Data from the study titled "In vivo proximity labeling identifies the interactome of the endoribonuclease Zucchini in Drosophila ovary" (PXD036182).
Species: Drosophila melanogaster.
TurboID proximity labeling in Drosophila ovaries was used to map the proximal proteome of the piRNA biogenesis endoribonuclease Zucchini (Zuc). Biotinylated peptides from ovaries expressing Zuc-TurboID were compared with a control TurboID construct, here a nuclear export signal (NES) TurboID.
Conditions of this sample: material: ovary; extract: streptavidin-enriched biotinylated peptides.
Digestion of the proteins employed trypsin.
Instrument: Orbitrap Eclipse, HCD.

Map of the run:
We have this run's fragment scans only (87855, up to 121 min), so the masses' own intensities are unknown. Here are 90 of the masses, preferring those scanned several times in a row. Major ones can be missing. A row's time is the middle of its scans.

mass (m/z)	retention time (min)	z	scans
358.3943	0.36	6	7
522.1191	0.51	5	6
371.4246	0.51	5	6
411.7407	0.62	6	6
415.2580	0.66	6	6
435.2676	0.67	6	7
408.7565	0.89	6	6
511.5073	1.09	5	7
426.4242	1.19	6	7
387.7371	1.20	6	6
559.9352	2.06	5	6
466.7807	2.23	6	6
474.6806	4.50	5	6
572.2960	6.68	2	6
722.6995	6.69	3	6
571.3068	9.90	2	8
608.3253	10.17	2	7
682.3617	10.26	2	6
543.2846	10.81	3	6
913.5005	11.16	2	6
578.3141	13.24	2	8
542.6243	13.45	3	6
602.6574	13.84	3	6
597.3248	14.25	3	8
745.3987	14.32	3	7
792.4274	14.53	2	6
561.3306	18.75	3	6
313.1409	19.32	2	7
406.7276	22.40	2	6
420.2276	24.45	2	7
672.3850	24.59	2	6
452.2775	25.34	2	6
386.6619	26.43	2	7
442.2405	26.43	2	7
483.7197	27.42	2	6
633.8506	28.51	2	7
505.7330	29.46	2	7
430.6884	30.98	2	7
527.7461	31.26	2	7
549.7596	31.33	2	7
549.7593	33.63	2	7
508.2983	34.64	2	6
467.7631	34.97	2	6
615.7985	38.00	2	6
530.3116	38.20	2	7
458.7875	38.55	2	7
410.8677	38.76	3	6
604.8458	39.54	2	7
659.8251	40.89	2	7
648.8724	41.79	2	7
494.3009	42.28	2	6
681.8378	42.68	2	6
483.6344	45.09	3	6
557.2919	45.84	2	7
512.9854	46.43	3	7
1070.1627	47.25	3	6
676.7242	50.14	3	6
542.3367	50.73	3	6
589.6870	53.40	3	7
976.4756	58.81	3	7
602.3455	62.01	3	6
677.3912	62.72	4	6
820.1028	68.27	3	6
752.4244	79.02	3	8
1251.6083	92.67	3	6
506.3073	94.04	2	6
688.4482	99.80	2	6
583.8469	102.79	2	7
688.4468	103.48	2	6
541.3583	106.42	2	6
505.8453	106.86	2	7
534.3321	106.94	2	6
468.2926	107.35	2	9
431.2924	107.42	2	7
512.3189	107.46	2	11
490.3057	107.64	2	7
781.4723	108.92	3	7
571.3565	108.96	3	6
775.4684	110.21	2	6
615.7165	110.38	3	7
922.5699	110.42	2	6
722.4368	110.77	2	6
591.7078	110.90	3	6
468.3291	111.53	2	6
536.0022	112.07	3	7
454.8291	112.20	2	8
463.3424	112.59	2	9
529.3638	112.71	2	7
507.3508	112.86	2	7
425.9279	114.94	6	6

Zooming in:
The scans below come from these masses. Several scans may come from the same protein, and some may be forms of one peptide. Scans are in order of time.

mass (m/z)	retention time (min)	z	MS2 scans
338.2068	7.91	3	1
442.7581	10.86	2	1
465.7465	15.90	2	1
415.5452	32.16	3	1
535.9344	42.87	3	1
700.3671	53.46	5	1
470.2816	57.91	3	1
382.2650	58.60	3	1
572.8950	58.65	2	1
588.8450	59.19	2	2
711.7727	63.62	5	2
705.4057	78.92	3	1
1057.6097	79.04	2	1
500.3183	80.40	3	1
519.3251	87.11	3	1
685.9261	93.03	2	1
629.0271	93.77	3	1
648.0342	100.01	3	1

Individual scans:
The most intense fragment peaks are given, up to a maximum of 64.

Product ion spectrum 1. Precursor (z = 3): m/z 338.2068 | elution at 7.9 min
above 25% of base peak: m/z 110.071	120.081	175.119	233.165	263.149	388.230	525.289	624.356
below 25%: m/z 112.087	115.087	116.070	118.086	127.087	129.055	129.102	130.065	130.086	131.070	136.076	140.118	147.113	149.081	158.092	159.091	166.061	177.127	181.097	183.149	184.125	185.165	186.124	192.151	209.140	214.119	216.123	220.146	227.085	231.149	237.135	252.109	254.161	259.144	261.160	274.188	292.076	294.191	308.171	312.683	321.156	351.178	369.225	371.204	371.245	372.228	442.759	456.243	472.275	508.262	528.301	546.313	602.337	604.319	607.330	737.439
Peaks accounted for: 175.119 y1 +R, 274.188 y2 +V, 388.230 y3 +N, 525.289 y4 +H, 263.149 y4(2+), 624.356 y5 +V, 312.683 y5(2+), 737.439 y6 +L, 369.225 y6(2+), 442.759 y7(2+) +F, 158.092 y1-NH3, 371.204 y3-NH3, 508.262 y4-NH3, 607.330 y5-NH3, 259.144 b2-NH3, 371.245 b3-H2O, 372.228 b3-NH3, 186.124 b3-H2O(2+), 209.140 internal VH-CO, 214.119 internal NV, 233.165 internal FL-CO, 237.135 internal VH, 252.109 internal HN, 261.160 internal FL, 351.178 internal VHN, 110.071 immonium H, 112.087 immonium R-NH3, 120.081 immonium F
Peptide: KFLVHNVR (99%)
Protein: Large ribosomal subunit protein eL32 (RpL32, P04359)

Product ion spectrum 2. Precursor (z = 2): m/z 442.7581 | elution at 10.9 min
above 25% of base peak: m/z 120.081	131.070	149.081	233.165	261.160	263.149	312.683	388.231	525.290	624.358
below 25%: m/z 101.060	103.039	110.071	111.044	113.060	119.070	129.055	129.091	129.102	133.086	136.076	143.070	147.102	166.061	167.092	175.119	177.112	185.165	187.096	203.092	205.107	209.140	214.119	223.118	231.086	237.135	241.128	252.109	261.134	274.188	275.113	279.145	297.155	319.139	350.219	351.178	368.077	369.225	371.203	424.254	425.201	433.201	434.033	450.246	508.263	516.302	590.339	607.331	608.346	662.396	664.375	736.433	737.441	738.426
Compared with scan 1, this peptide measures about 128.10 Da lighter. Shared peaks include scan 1's y2, y3, y4, y4(2+), y5, y5(2+), y6 and y6(2+).
Peaks accounted for: 175.119 y1 +R, 274.188 y2 +V, 388.231 y3 +N, 525.290 y4 +H, 263.149 y4(2+), 624.358 y5 +V, 312.683 y5(2+), 737.441 y6 +L, 369.225 y6(2+), 261.160 b2 +FL, 371.203 y3-NH3, 508.263 y4-NH3, 607.331 y5-NH3, 233.165 a2, 209.140 internal VH-CO, 214.119 internal NV, 237.135 internal VH, 252.109 internal HN, 350.219 internal LVH, 351.178 internal VHN, 450.246 internal VHNV, 110.071 immonium H, 120.081 immonium F
Peptide: FLVHNVR (99%)
Protein: Large ribosomal subunit protein eL32 (RpL32, P04359)

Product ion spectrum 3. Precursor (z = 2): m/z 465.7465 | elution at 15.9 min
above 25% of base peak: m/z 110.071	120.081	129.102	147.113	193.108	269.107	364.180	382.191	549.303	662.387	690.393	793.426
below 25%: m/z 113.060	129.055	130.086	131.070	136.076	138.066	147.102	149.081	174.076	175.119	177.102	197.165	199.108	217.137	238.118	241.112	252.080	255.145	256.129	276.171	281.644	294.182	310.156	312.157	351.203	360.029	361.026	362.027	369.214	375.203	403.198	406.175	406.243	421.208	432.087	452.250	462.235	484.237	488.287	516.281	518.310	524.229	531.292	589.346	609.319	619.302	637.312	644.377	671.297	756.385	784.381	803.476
Peaks accounted for: 147.113 y1 +K, 294.182 y2 +F, 351.203 y3 +G, 452.250 y4 +T, 549.303 y5 +P, 662.387 y6 +L, 793.426 y7 +M, 269.107 b2 +HM, 382.191 b3 +L, 637.312 b6 +PTG, 784.381 b7 +F, 129.102 y1-H2O, 130.086 y1-NH3, 276.171 y2-H2O, 531.292 y5-H2O, 644.377 y6-H2O, 364.180 b3-H2O, 281.644 b5-H2O(2+), 619.302 b6-H2O, 310.156 b6-H2O(2+), 241.112 a2, 609.319 a6, 756.385 a7, 199.108 internal PT, 238.118 internal PTG-H2O, 256.129 internal PTG, 369.214 internal LPTG, 403.198 internal PTGF, 110.071 immonium H, 120.081 immonium F
Peptide: HMLPTGFK (99%)
Protein: Large ribosomal subunit protein eL32 (RpL32, P04359)
Apparently also in the isolation window: KITAFVPR, 2+, precursor 466.29. Ions: 175.119 y1, 518.310 y4, 589.346 y5, 690.393 y6, 803.476 y7

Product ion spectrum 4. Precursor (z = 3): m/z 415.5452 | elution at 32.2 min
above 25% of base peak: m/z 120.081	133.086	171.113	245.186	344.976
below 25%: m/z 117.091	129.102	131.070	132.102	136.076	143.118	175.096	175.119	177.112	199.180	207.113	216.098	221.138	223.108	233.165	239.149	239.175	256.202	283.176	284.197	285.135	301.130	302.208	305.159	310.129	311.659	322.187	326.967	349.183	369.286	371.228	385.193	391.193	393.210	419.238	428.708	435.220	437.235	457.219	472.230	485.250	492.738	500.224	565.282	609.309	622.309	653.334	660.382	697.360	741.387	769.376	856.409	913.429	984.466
Peaks accounted for: 175.119 y1 +R, 322.187 y2 +F, 485.250 y3 +Y, 622.309 y4 +H, 311.659 y4(2+), 769.376 y5 +F, 385.193 y5(2+), 856.409 y6 +S, 428.708 y6(2+), 913.429 y7 +G, 457.219 y7(2+), 984.466 y8 +A, 492.738 y8(2+), 305.159 y2-NH3, 233.165 a2, 216.098 internal AGS, 120.081 immonium F, 136.076 immonium Y
Peptide: FIAGSFHYFR (99%)
Protein: Beta-galactosidase (Ect3, Q9VGE7)

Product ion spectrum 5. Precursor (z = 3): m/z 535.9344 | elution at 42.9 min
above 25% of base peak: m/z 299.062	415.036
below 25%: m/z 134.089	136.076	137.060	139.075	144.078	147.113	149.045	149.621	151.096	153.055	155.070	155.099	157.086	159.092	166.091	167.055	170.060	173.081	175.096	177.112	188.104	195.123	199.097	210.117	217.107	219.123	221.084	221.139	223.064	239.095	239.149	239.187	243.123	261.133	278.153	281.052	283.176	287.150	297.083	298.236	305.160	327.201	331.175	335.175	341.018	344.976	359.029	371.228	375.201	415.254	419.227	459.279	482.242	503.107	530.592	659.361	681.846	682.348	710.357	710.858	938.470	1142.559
Peaks accounted for: 147.113 y1 +K, 278.153 y2 +M, 335.175 y3 +G, 482.242 y4 +F, 681.846 y11(2+), 710.357 y12(2+) +G, 136.076 immonium Y, 159.092 immonium W, 682.348 y11(2+) isotope, 710.858 y12(2+) isotope
Peptide: WGSYRPLTYFGMK (90%)
Protein: Mannosyl-oligosaccharide glucosidase (CG1597, A9UNC0)

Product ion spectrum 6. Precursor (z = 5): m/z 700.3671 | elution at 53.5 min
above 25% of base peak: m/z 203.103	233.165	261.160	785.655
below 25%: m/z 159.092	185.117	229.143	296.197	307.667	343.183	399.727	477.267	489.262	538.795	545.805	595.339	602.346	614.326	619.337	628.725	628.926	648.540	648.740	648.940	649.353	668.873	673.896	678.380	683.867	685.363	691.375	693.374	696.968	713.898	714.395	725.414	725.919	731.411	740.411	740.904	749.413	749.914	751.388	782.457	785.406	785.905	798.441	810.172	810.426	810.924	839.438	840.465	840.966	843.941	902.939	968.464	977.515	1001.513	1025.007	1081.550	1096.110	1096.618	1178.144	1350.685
Peaks accounted for: 477.267 y5, 614.326 y6 +H, 307.667 y6(2+), 685.363 y7 +A, 343.183 y7(2+), 798.441 y8 +I, 399.727 y8(2+), 902.939 y16(2+), 968.464 y17(2+) +M, 1025.007 y18(2+) +L, 1081.550 y19(2+) +L, 261.160 b2 +FL, 619.337 b10(2+), 668.873 b11(2+) +V, 725.414 b12(2+) +L, 1096.110 b18(2+), 1350.685 b22(2+), 693.374 b6-NH3, 233.165 a2, 696.968 precursor-NH3(5+), 725.919 b12(2+) isotope, 1096.618 b18(2+) isotope
Peptide: FLVHNVRELEVLLMQNRVYC[Carbamidomethyl]GEIAHGVSSK (90%)
Protein: Large ribosomal subunit protein eL32 (RpL32, P04359)

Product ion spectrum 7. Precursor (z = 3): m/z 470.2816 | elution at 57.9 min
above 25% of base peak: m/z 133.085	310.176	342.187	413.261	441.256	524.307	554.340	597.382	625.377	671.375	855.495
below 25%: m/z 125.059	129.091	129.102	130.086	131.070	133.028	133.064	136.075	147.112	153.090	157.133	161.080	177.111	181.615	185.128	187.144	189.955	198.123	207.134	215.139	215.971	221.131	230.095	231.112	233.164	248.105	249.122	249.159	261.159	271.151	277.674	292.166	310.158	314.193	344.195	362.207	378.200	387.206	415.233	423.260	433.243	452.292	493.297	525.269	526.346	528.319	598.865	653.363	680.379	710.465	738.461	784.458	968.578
Peaks accounted for: 147.112 y1 +K, 310.176 y2 +Y, 423.260 y3 +I, 524.307 y4 +T, 671.375 y5 +F, 784.458 y6 +I, 855.495 y7 +A, 968.578 y8 +L, 271.151 b2 +RN, 342.187 b3 +A, 441.256 b4 +V, 221.131 b4(2+), 554.340 b5 +L, 277.674 b5(2+), 625.377 b6 +A, 738.461 b7 +I, 129.102 y1-H2O, 130.086 y1-NH3, 292.166 y2-H2O, 653.363 y5-H2O, 314.193 a3, 413.261 a4, 526.346 a5, 597.382 a6, 710.465 a7, 157.133 internal LA-CO, 185.128 internal LA, 187.144 internal TI-CO, 215.139 internal TI, 231.112 internal FT-H2O, 233.164 internal IF-CO, 249.122 internal FT, 261.159 internal IF, 344.195 internal IFT-H2O, 362.207 internal IFT, 378.200 internal TIY, 433.243 internal AIFT, 525.269 internal FTIY, 136.075 immonium Y
Peptide: RNAVLAIFTIYK (99%)
Protein: Coatomer subunit beta (betaCOP, P45437)

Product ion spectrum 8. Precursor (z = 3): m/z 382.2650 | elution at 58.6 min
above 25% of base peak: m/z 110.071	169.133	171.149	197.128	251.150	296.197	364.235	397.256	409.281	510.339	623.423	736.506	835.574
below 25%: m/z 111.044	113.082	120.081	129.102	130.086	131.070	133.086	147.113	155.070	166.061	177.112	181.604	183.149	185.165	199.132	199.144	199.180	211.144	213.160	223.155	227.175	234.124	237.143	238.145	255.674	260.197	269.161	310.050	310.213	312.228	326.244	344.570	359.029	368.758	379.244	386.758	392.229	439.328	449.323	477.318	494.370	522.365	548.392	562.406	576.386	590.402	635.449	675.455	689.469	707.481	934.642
Peaks accounted for: 147.113 y1 +K, 260.197 y2 +L, 397.256 y3 +H, 199.132 y3(2+), 510.339 y4 +L, 255.674 y4(2+), 623.423 y5 +I, 736.506 y6 +L, 368.758 y6(2+), 835.574 y7 +V, 934.642 y8 +V, 344.570 y9(3+) +P, 211.144 b2 +LP, 310.213 b3 +V, 409.281 b4 +V, 522.365 b5 +L, 635.449 b6 +I, 129.102 y1-H2O, 130.086 y1-NH3, 379.244 y3-H2O, 183.149 a2, 494.370 a5, 296.197 internal PVV, 312.228 internal VVL, 326.244 internal VLI, 364.235 internal ILH, 439.328 internal VLIL, 477.318 internal LILH, 110.071 immonium H
Peptide: LPVVLILHLK (99%)
Protein: ubiquitinyl hydrolase 1 (Usp10, Q9W0L7)

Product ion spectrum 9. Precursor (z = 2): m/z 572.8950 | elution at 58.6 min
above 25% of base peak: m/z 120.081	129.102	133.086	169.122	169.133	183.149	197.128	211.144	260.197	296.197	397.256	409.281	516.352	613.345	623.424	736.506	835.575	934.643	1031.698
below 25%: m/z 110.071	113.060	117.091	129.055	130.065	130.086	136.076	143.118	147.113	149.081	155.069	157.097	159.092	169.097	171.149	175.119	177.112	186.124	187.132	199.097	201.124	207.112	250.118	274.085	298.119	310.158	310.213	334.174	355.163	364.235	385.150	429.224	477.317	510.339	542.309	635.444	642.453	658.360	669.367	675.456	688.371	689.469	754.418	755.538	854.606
Same neutral mass as scan 8, in a different charge state and at about the same time. The peaks in common include that scan's y1, y2, y3, y4, y5, y6, y7 and y8.
Peaks accounted for: 147.113 y1 +K, 260.197 y2 +L, 397.256 y3 +H, 510.339 y4 +L, 623.424 y5 +I, 736.506 y6 +L, 835.575 y7 +V, 934.643 y8 +V, 1031.698 y9 +P, 516.352 y9(2+), 211.144 b2 +LP, 310.213 b3 +V, 409.281 b4 +V, 635.444 b6 +LI, 129.102 y1-H2O, 130.086 y1-NH3, 183.149 a2, 169.133 internal PV-CO, 197.128 internal PV, 296.197 internal PVV, 364.235 internal ILH, 477.317 internal LILH, 110.071 immonium H
Peptide: LPVVLILHLK (99%)
Protein: ubiquitinyl hydrolase 1 (Usp10, Q9W0L7)

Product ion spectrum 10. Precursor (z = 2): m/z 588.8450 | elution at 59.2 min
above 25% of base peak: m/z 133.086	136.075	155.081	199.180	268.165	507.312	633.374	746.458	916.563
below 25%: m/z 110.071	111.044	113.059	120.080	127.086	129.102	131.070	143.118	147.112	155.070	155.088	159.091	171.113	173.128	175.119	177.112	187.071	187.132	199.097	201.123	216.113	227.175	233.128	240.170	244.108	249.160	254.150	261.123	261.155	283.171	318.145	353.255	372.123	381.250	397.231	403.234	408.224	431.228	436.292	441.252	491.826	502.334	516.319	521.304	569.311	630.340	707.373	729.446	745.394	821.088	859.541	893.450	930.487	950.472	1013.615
Peaks accounted for: 175.119 y1 +R, 502.334 y4 +TII, 633.374 y5 +M, 746.458 y6 +I, 859.541 y7 +L, 916.563 y8 +G, 1013.615 y9 +P, 507.312 y9(2+), 261.123 b2 +YP, 318.145 b3 +G, 431.228 b4 +L, 233.128 a2, 403.234 a4, 127.086 internal PG-CO, 143.118 internal GL-CO, 155.081 internal PG, 171.113 internal GL, 199.180 internal LI-CO, 227.175 internal LI, 268.165 internal PGL, 381.250 internal PGLI, 136.075 immonium Y
Peptide: YPGLIMTIIR (99%)
Protein: Coatomer subunit beta (betaCOP, P45437)

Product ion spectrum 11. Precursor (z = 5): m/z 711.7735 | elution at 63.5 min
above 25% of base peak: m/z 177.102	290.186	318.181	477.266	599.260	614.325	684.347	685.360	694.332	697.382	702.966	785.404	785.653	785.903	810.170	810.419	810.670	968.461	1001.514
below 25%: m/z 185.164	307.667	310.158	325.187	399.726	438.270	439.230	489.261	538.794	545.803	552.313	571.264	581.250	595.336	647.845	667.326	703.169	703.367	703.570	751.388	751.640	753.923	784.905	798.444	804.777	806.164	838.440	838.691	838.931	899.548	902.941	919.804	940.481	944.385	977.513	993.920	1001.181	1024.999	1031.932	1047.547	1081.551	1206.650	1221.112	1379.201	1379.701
Peaks accounted for: 477.266 y5, 614.325 y6 +H, 307.667 y6(2+), 685.360 y7 +A, 798.444 y8 +I, 399.726 y8(2+), 902.941 y16(2+), 968.461 y17(2+) +M, 1024.999 y18(2+) +L, 1081.551 y19(2+) +L, 1001.181 y26(3+), 318.181 b2 +[Carbamidomethyl]-FL, 647.845 b10(2+), 697.382 b11(2+) +V, 753.923 b12(2+) +L, 1379.201 b22(2+), 919.804 b22(3+), 177.102 a1, 290.186 a2, 1001.514 y26(3+) isotope, 1379.701 b22(2+) isotope
Peptide: [Carbamidomethyl]-FLVHNVRELEVLLMQNRVYC[Carbamidomethyl]GEIAHGVSSK (35%); alternatively another sequence or form (65%)
Protein: Large ribosomal subunit protein eL32 (RpL32, P04359), if the peptide is right

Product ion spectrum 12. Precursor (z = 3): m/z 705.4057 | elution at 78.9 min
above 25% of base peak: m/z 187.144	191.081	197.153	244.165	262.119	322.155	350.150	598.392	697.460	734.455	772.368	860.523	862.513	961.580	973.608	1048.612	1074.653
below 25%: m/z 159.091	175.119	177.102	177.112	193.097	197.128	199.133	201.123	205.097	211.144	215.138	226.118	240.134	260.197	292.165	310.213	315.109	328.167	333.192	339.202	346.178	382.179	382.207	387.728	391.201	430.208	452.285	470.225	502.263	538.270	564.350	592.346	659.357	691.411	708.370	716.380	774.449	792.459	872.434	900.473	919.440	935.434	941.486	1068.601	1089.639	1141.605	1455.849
Peaks accounted for: 260.197 y2 +LK, 598.392 y6, 697.460 y7 +V, 860.523 y8 +Y, 973.608 y9 +L, 1074.653 y10 +T, 1455.849 y14, 350.150 b2 +YW, 659.357 b5 +PLV, 716.380 b6 +G, 941.486 b8 +PQ, 1141.605 b10 +VT, 691.411 y13-NH3(2+), 322.155 a2, 240.134 internal PAA, 310.213 internal PLV, 339.202 internal VPAA, 382.207 internal VGPQ, 452.285 internal PAAVL, 592.346 internal PLVGPQ, 159.091 immonium W
Peptide: YWPLVGPQVTLYVPAAVLK (99%)
Protein: Beta-galactosidase (Ect3, Q9VGE7)
Apparently also in the isolation window: GFGVSVQGIIIYR, 2+, precursor 704.90. Ions: 175.119 y1, 205.097 b2, 262.119 b3, 564.350 y4, 734.455 y6, 862.513 y7, 961.580 y8, 1048.612 y9

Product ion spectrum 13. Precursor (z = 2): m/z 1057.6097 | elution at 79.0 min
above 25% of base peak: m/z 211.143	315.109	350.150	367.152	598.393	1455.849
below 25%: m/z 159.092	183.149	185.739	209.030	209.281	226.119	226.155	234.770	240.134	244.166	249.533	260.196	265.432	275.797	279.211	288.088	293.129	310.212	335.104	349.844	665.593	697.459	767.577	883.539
Same neutral mass as scan 12, at another charge and at about the same time. Recurring here: that scan's b2, y2, y6, y7 and y14.
Peaks accounted for: 260.196 y2 +LK, 598.393 y6, 697.459 y7 +V, 1455.849 y14, 350.150 b2 +YW, 240.134 internal PAA, 310.212 internal PLV, 159.092 immonium W
Peptide: YWPLVGPQVTLYVPAAVLK (90%)
Protein: Beta-galactosidase (Ect3, Q9VGE7)

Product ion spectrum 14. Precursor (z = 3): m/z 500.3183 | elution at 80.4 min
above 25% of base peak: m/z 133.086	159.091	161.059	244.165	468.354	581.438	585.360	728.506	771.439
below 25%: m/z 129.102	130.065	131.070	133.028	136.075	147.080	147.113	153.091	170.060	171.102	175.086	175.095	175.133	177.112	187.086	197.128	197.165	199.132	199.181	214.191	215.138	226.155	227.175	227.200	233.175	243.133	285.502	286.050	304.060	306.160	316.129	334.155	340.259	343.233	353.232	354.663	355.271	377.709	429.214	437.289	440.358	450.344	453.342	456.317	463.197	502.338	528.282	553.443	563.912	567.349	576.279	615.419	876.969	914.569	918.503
Peaks accounted for: 147.113 y1 +K, 244.165 y2 +P, 343.233 y3 +V, 456.317 y4 +I, 585.360 y5 +E, 771.439 y6 +W, 918.503 y7 +F, 355.271 b3 +KLL, 468.354 b4 +L, 581.438 b5 +I, 728.506 b6 +F, 129.102 y1-H2O, 226.155 y2-H2O, 567.349 y5-H2O, 377.709 y6-NH3(2+), 450.344 b4-H2O, 214.191 a2, 440.358 a4, 553.443 a5, 197.128 internal VP, 199.181 internal LL-CO, 215.138 internal EI-CO, 227.175 internal LL, 243.133 internal EI, 306.160 internal FW-CO, 316.129 internal WE, 334.155 internal FW, 340.259 internal LLL, 429.214 internal WEI, 453.342 internal LLLI, 463.197 internal FWE, 528.282 internal WEIV, 576.279 internal IFWE, 159.091 immonium W
Peptide: KLLLIFWEIVPK (99%)
Protein: Coatomer subunit beta (betaCOP, P45437)

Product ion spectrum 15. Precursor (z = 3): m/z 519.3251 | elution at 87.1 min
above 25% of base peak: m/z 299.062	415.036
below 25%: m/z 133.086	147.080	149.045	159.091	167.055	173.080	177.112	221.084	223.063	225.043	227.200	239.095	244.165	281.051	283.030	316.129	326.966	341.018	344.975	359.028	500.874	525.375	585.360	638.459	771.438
Peaks accounted for: 244.165 y2 +PK, 585.360 y5 +EIV, 771.438 y6 +W, 525.375 b4, 638.459 b5 +I, 159.091 immonium W
Peptide: [Carbamidomethyl]-KLLLIFWEIVPK (25%); alternatively K[Carbamidomethyl]LLLIFWEIVPK (10%); alternatively another sequence or form (65%)
The fragments leave the site open.
Protein: Coatomer subunit beta (betaCOP, P45437), if the peptide is right

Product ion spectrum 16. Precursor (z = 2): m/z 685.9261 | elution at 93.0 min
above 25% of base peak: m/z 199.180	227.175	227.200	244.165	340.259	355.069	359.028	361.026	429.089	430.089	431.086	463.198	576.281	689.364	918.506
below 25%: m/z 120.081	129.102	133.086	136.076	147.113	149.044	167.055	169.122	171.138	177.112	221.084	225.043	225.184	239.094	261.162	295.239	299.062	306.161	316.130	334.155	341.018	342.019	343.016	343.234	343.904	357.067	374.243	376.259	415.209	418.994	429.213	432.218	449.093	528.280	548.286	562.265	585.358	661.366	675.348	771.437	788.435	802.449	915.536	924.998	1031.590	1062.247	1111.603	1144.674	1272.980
Compared with scan 14, the neutral mass is about 128.10 Da lighter. Recurring here: that scan's y1, y2, y3, y5, y6 and y7. Shifted by that mass: scan 14's b3 to 227.175 (b2 here), b4 to 340.259 (b3 here).
Peaks accounted for: 147.113 y1 +K, 244.165 y2 +P, 343.234 y3 +V, 585.358 y5 +EI, 771.437 y6 +W, 918.506 y7 +F, 1031.590 y8 +I, 1144.674 y9 +L, 227.175 b2 +LL, 340.259 b3 +L, 915.536 b7, 129.102 y1-H2O, 199.180 a2, 374.243 internal LIF, 429.213 internal WEI, 463.198 internal FWE, 528.280 internal WEIV, 576.281 internal IFWE, 120.081 immonium F
Peptide: LLLIFWEIVPK (99%)
Protein: Coatomer subunit beta (betaCOP, P45437)

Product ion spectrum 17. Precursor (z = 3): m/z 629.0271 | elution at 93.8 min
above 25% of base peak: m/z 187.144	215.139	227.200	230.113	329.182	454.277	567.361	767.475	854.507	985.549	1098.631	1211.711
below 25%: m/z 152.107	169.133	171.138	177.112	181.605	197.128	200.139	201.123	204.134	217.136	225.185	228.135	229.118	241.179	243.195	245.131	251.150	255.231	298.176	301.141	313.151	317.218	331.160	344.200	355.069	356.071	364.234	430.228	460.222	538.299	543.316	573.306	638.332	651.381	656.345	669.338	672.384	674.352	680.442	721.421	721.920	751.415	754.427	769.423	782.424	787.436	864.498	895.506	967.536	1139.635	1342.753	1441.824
Peaks accounted for: 204.134 y2 +GK, 317.218 y3 +L, 454.277 y4 +H, 567.361 y5 +L, 680.442 y6 +I, 767.475 y7 +S, 854.507 y8 +S, 985.549 y9 +M, 1098.631 y10 +I, 1211.711 y11 +L, 1342.753 y12 +M, 1441.824 y13 +V, 721.421 y13(2+), 215.139 b2 +LT, 543.316 b5 +TQV, 674.352 b6 +M, 787.436 b7 +L, 967.536 y9-H2O, 197.128 b2-H2O, 298.176 b3-H2O, 656.345 b6-H2O, 769.423 b7-H2O, 187.144 a2, 200.139 internal QV-CO, 201.123 internal SI, 217.136 internal ML-CO, 228.135 internal QV, 230.113 internal TQ, 245.131 internal ML, 251.150 internal LH, 313.151 internal TTQ-H2O, 329.182 internal TQV, 331.160 internal TTQ, 344.200 internal VML, 364.234 internal ILH, 430.228 internal TTQV, 460.222 internal TQVM, 721.920 y13(2+) isotope
Peptide: LTTQVMLIMSSILHLGK (99%)
Protein: Coatomer subunit beta (betaCOP, P45437)

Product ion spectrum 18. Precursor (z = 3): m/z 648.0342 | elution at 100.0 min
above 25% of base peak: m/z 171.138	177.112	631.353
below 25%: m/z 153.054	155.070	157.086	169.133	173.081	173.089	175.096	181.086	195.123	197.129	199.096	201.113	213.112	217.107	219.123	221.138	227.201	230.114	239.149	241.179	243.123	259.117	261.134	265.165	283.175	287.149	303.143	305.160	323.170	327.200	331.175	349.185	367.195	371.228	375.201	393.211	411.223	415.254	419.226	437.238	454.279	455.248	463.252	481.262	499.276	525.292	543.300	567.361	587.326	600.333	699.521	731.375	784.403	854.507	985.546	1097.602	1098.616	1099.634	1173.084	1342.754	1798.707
Peaks accounted for: 454.279 y4, 567.361 y5 +L, 854.507 y8 +SSI, 985.546 y9 +M, 1342.754 y12 +MLI, 600.333 b5, 731.375 b6 +M
Peptide: [Carbamidomethyl]-LTTQVMLIMSSILHLGK (35%); alternatively another sequence or form (65%)
Protein: Coatomer subunit beta (betaCOP, P45437), if the peptide is right

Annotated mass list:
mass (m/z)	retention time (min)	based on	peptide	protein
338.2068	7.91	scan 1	KFLVHNVR	RpL32
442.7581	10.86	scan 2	FLVHNVR	RpL32
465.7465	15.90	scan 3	HMLPTGFK	RpL32
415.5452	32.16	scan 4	FIAGSFHYFR	Ect3
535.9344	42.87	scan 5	WGSYRPLTYFGMK	Mannosyl-oligosaccharide glucosidase (A9UNC0)
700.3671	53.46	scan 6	FLVHNVRELEVLLMQNRVYC[Carbamidomethyl]GEIAHGVSSK	RpL32
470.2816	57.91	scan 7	RNAVLAIFTIYK	betaCOP
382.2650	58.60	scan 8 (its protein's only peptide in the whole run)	LPVVLILHLK	Usp10 (rests on one peptide)
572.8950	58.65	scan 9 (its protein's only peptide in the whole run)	LPVVLILHLK	Usp10 (rests on one peptide)
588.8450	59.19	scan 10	YPGLIMTIIR	betaCOP
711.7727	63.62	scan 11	[Carbamidomethyl]-FLVHNVRELEVLLMQNRVYC[Carbamidomethyl]GEIAHGVSSK (only a guess)	RpL32, if the peptide is right
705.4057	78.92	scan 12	YWPLVGPQVTLYVPAAVLK	Ect3
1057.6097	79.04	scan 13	YWPLVGPQVTLYVPAAVLK	Ect3
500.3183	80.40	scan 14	KLLLIFWEIVPK	betaCOP
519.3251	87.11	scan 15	[Carbamidomethyl]-KLLLIFWEIVPK (only a guess)	betaCOP, if the peptide is right
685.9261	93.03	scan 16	LLLIFWEIVPK	betaCOP
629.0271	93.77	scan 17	LTTQVMLIMSSILHLGK	betaCOP
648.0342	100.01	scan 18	[Carbamidomethyl]-LTTQVMLIMSSILHLGK (only a guess)	betaCOP, if the peptide is right

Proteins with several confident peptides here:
- Scans 1, 2, 3 and 6: 4 peptides of Large ribosomal subunit protein eL32 (RpL32, P04359). These scans cover residues 67-105 of its 134 residues. Scan 11 may belong here too.
- Scans 4, 12 and 13: 2 peptides of Beta-galactosidase (Ect3, Q9VGE7). These scans cover residues 42-51 and 586-604 of its 637 residues.
- Scans 7, 10, 14, 16 and 17: 5 peptides of Coatomer subunit beta (betaCOP, P45437). These scans cover residues 53-62, 74-85, 151-162 and 593-609 of its 964 residues. Scans 15 and 18 may belong here too.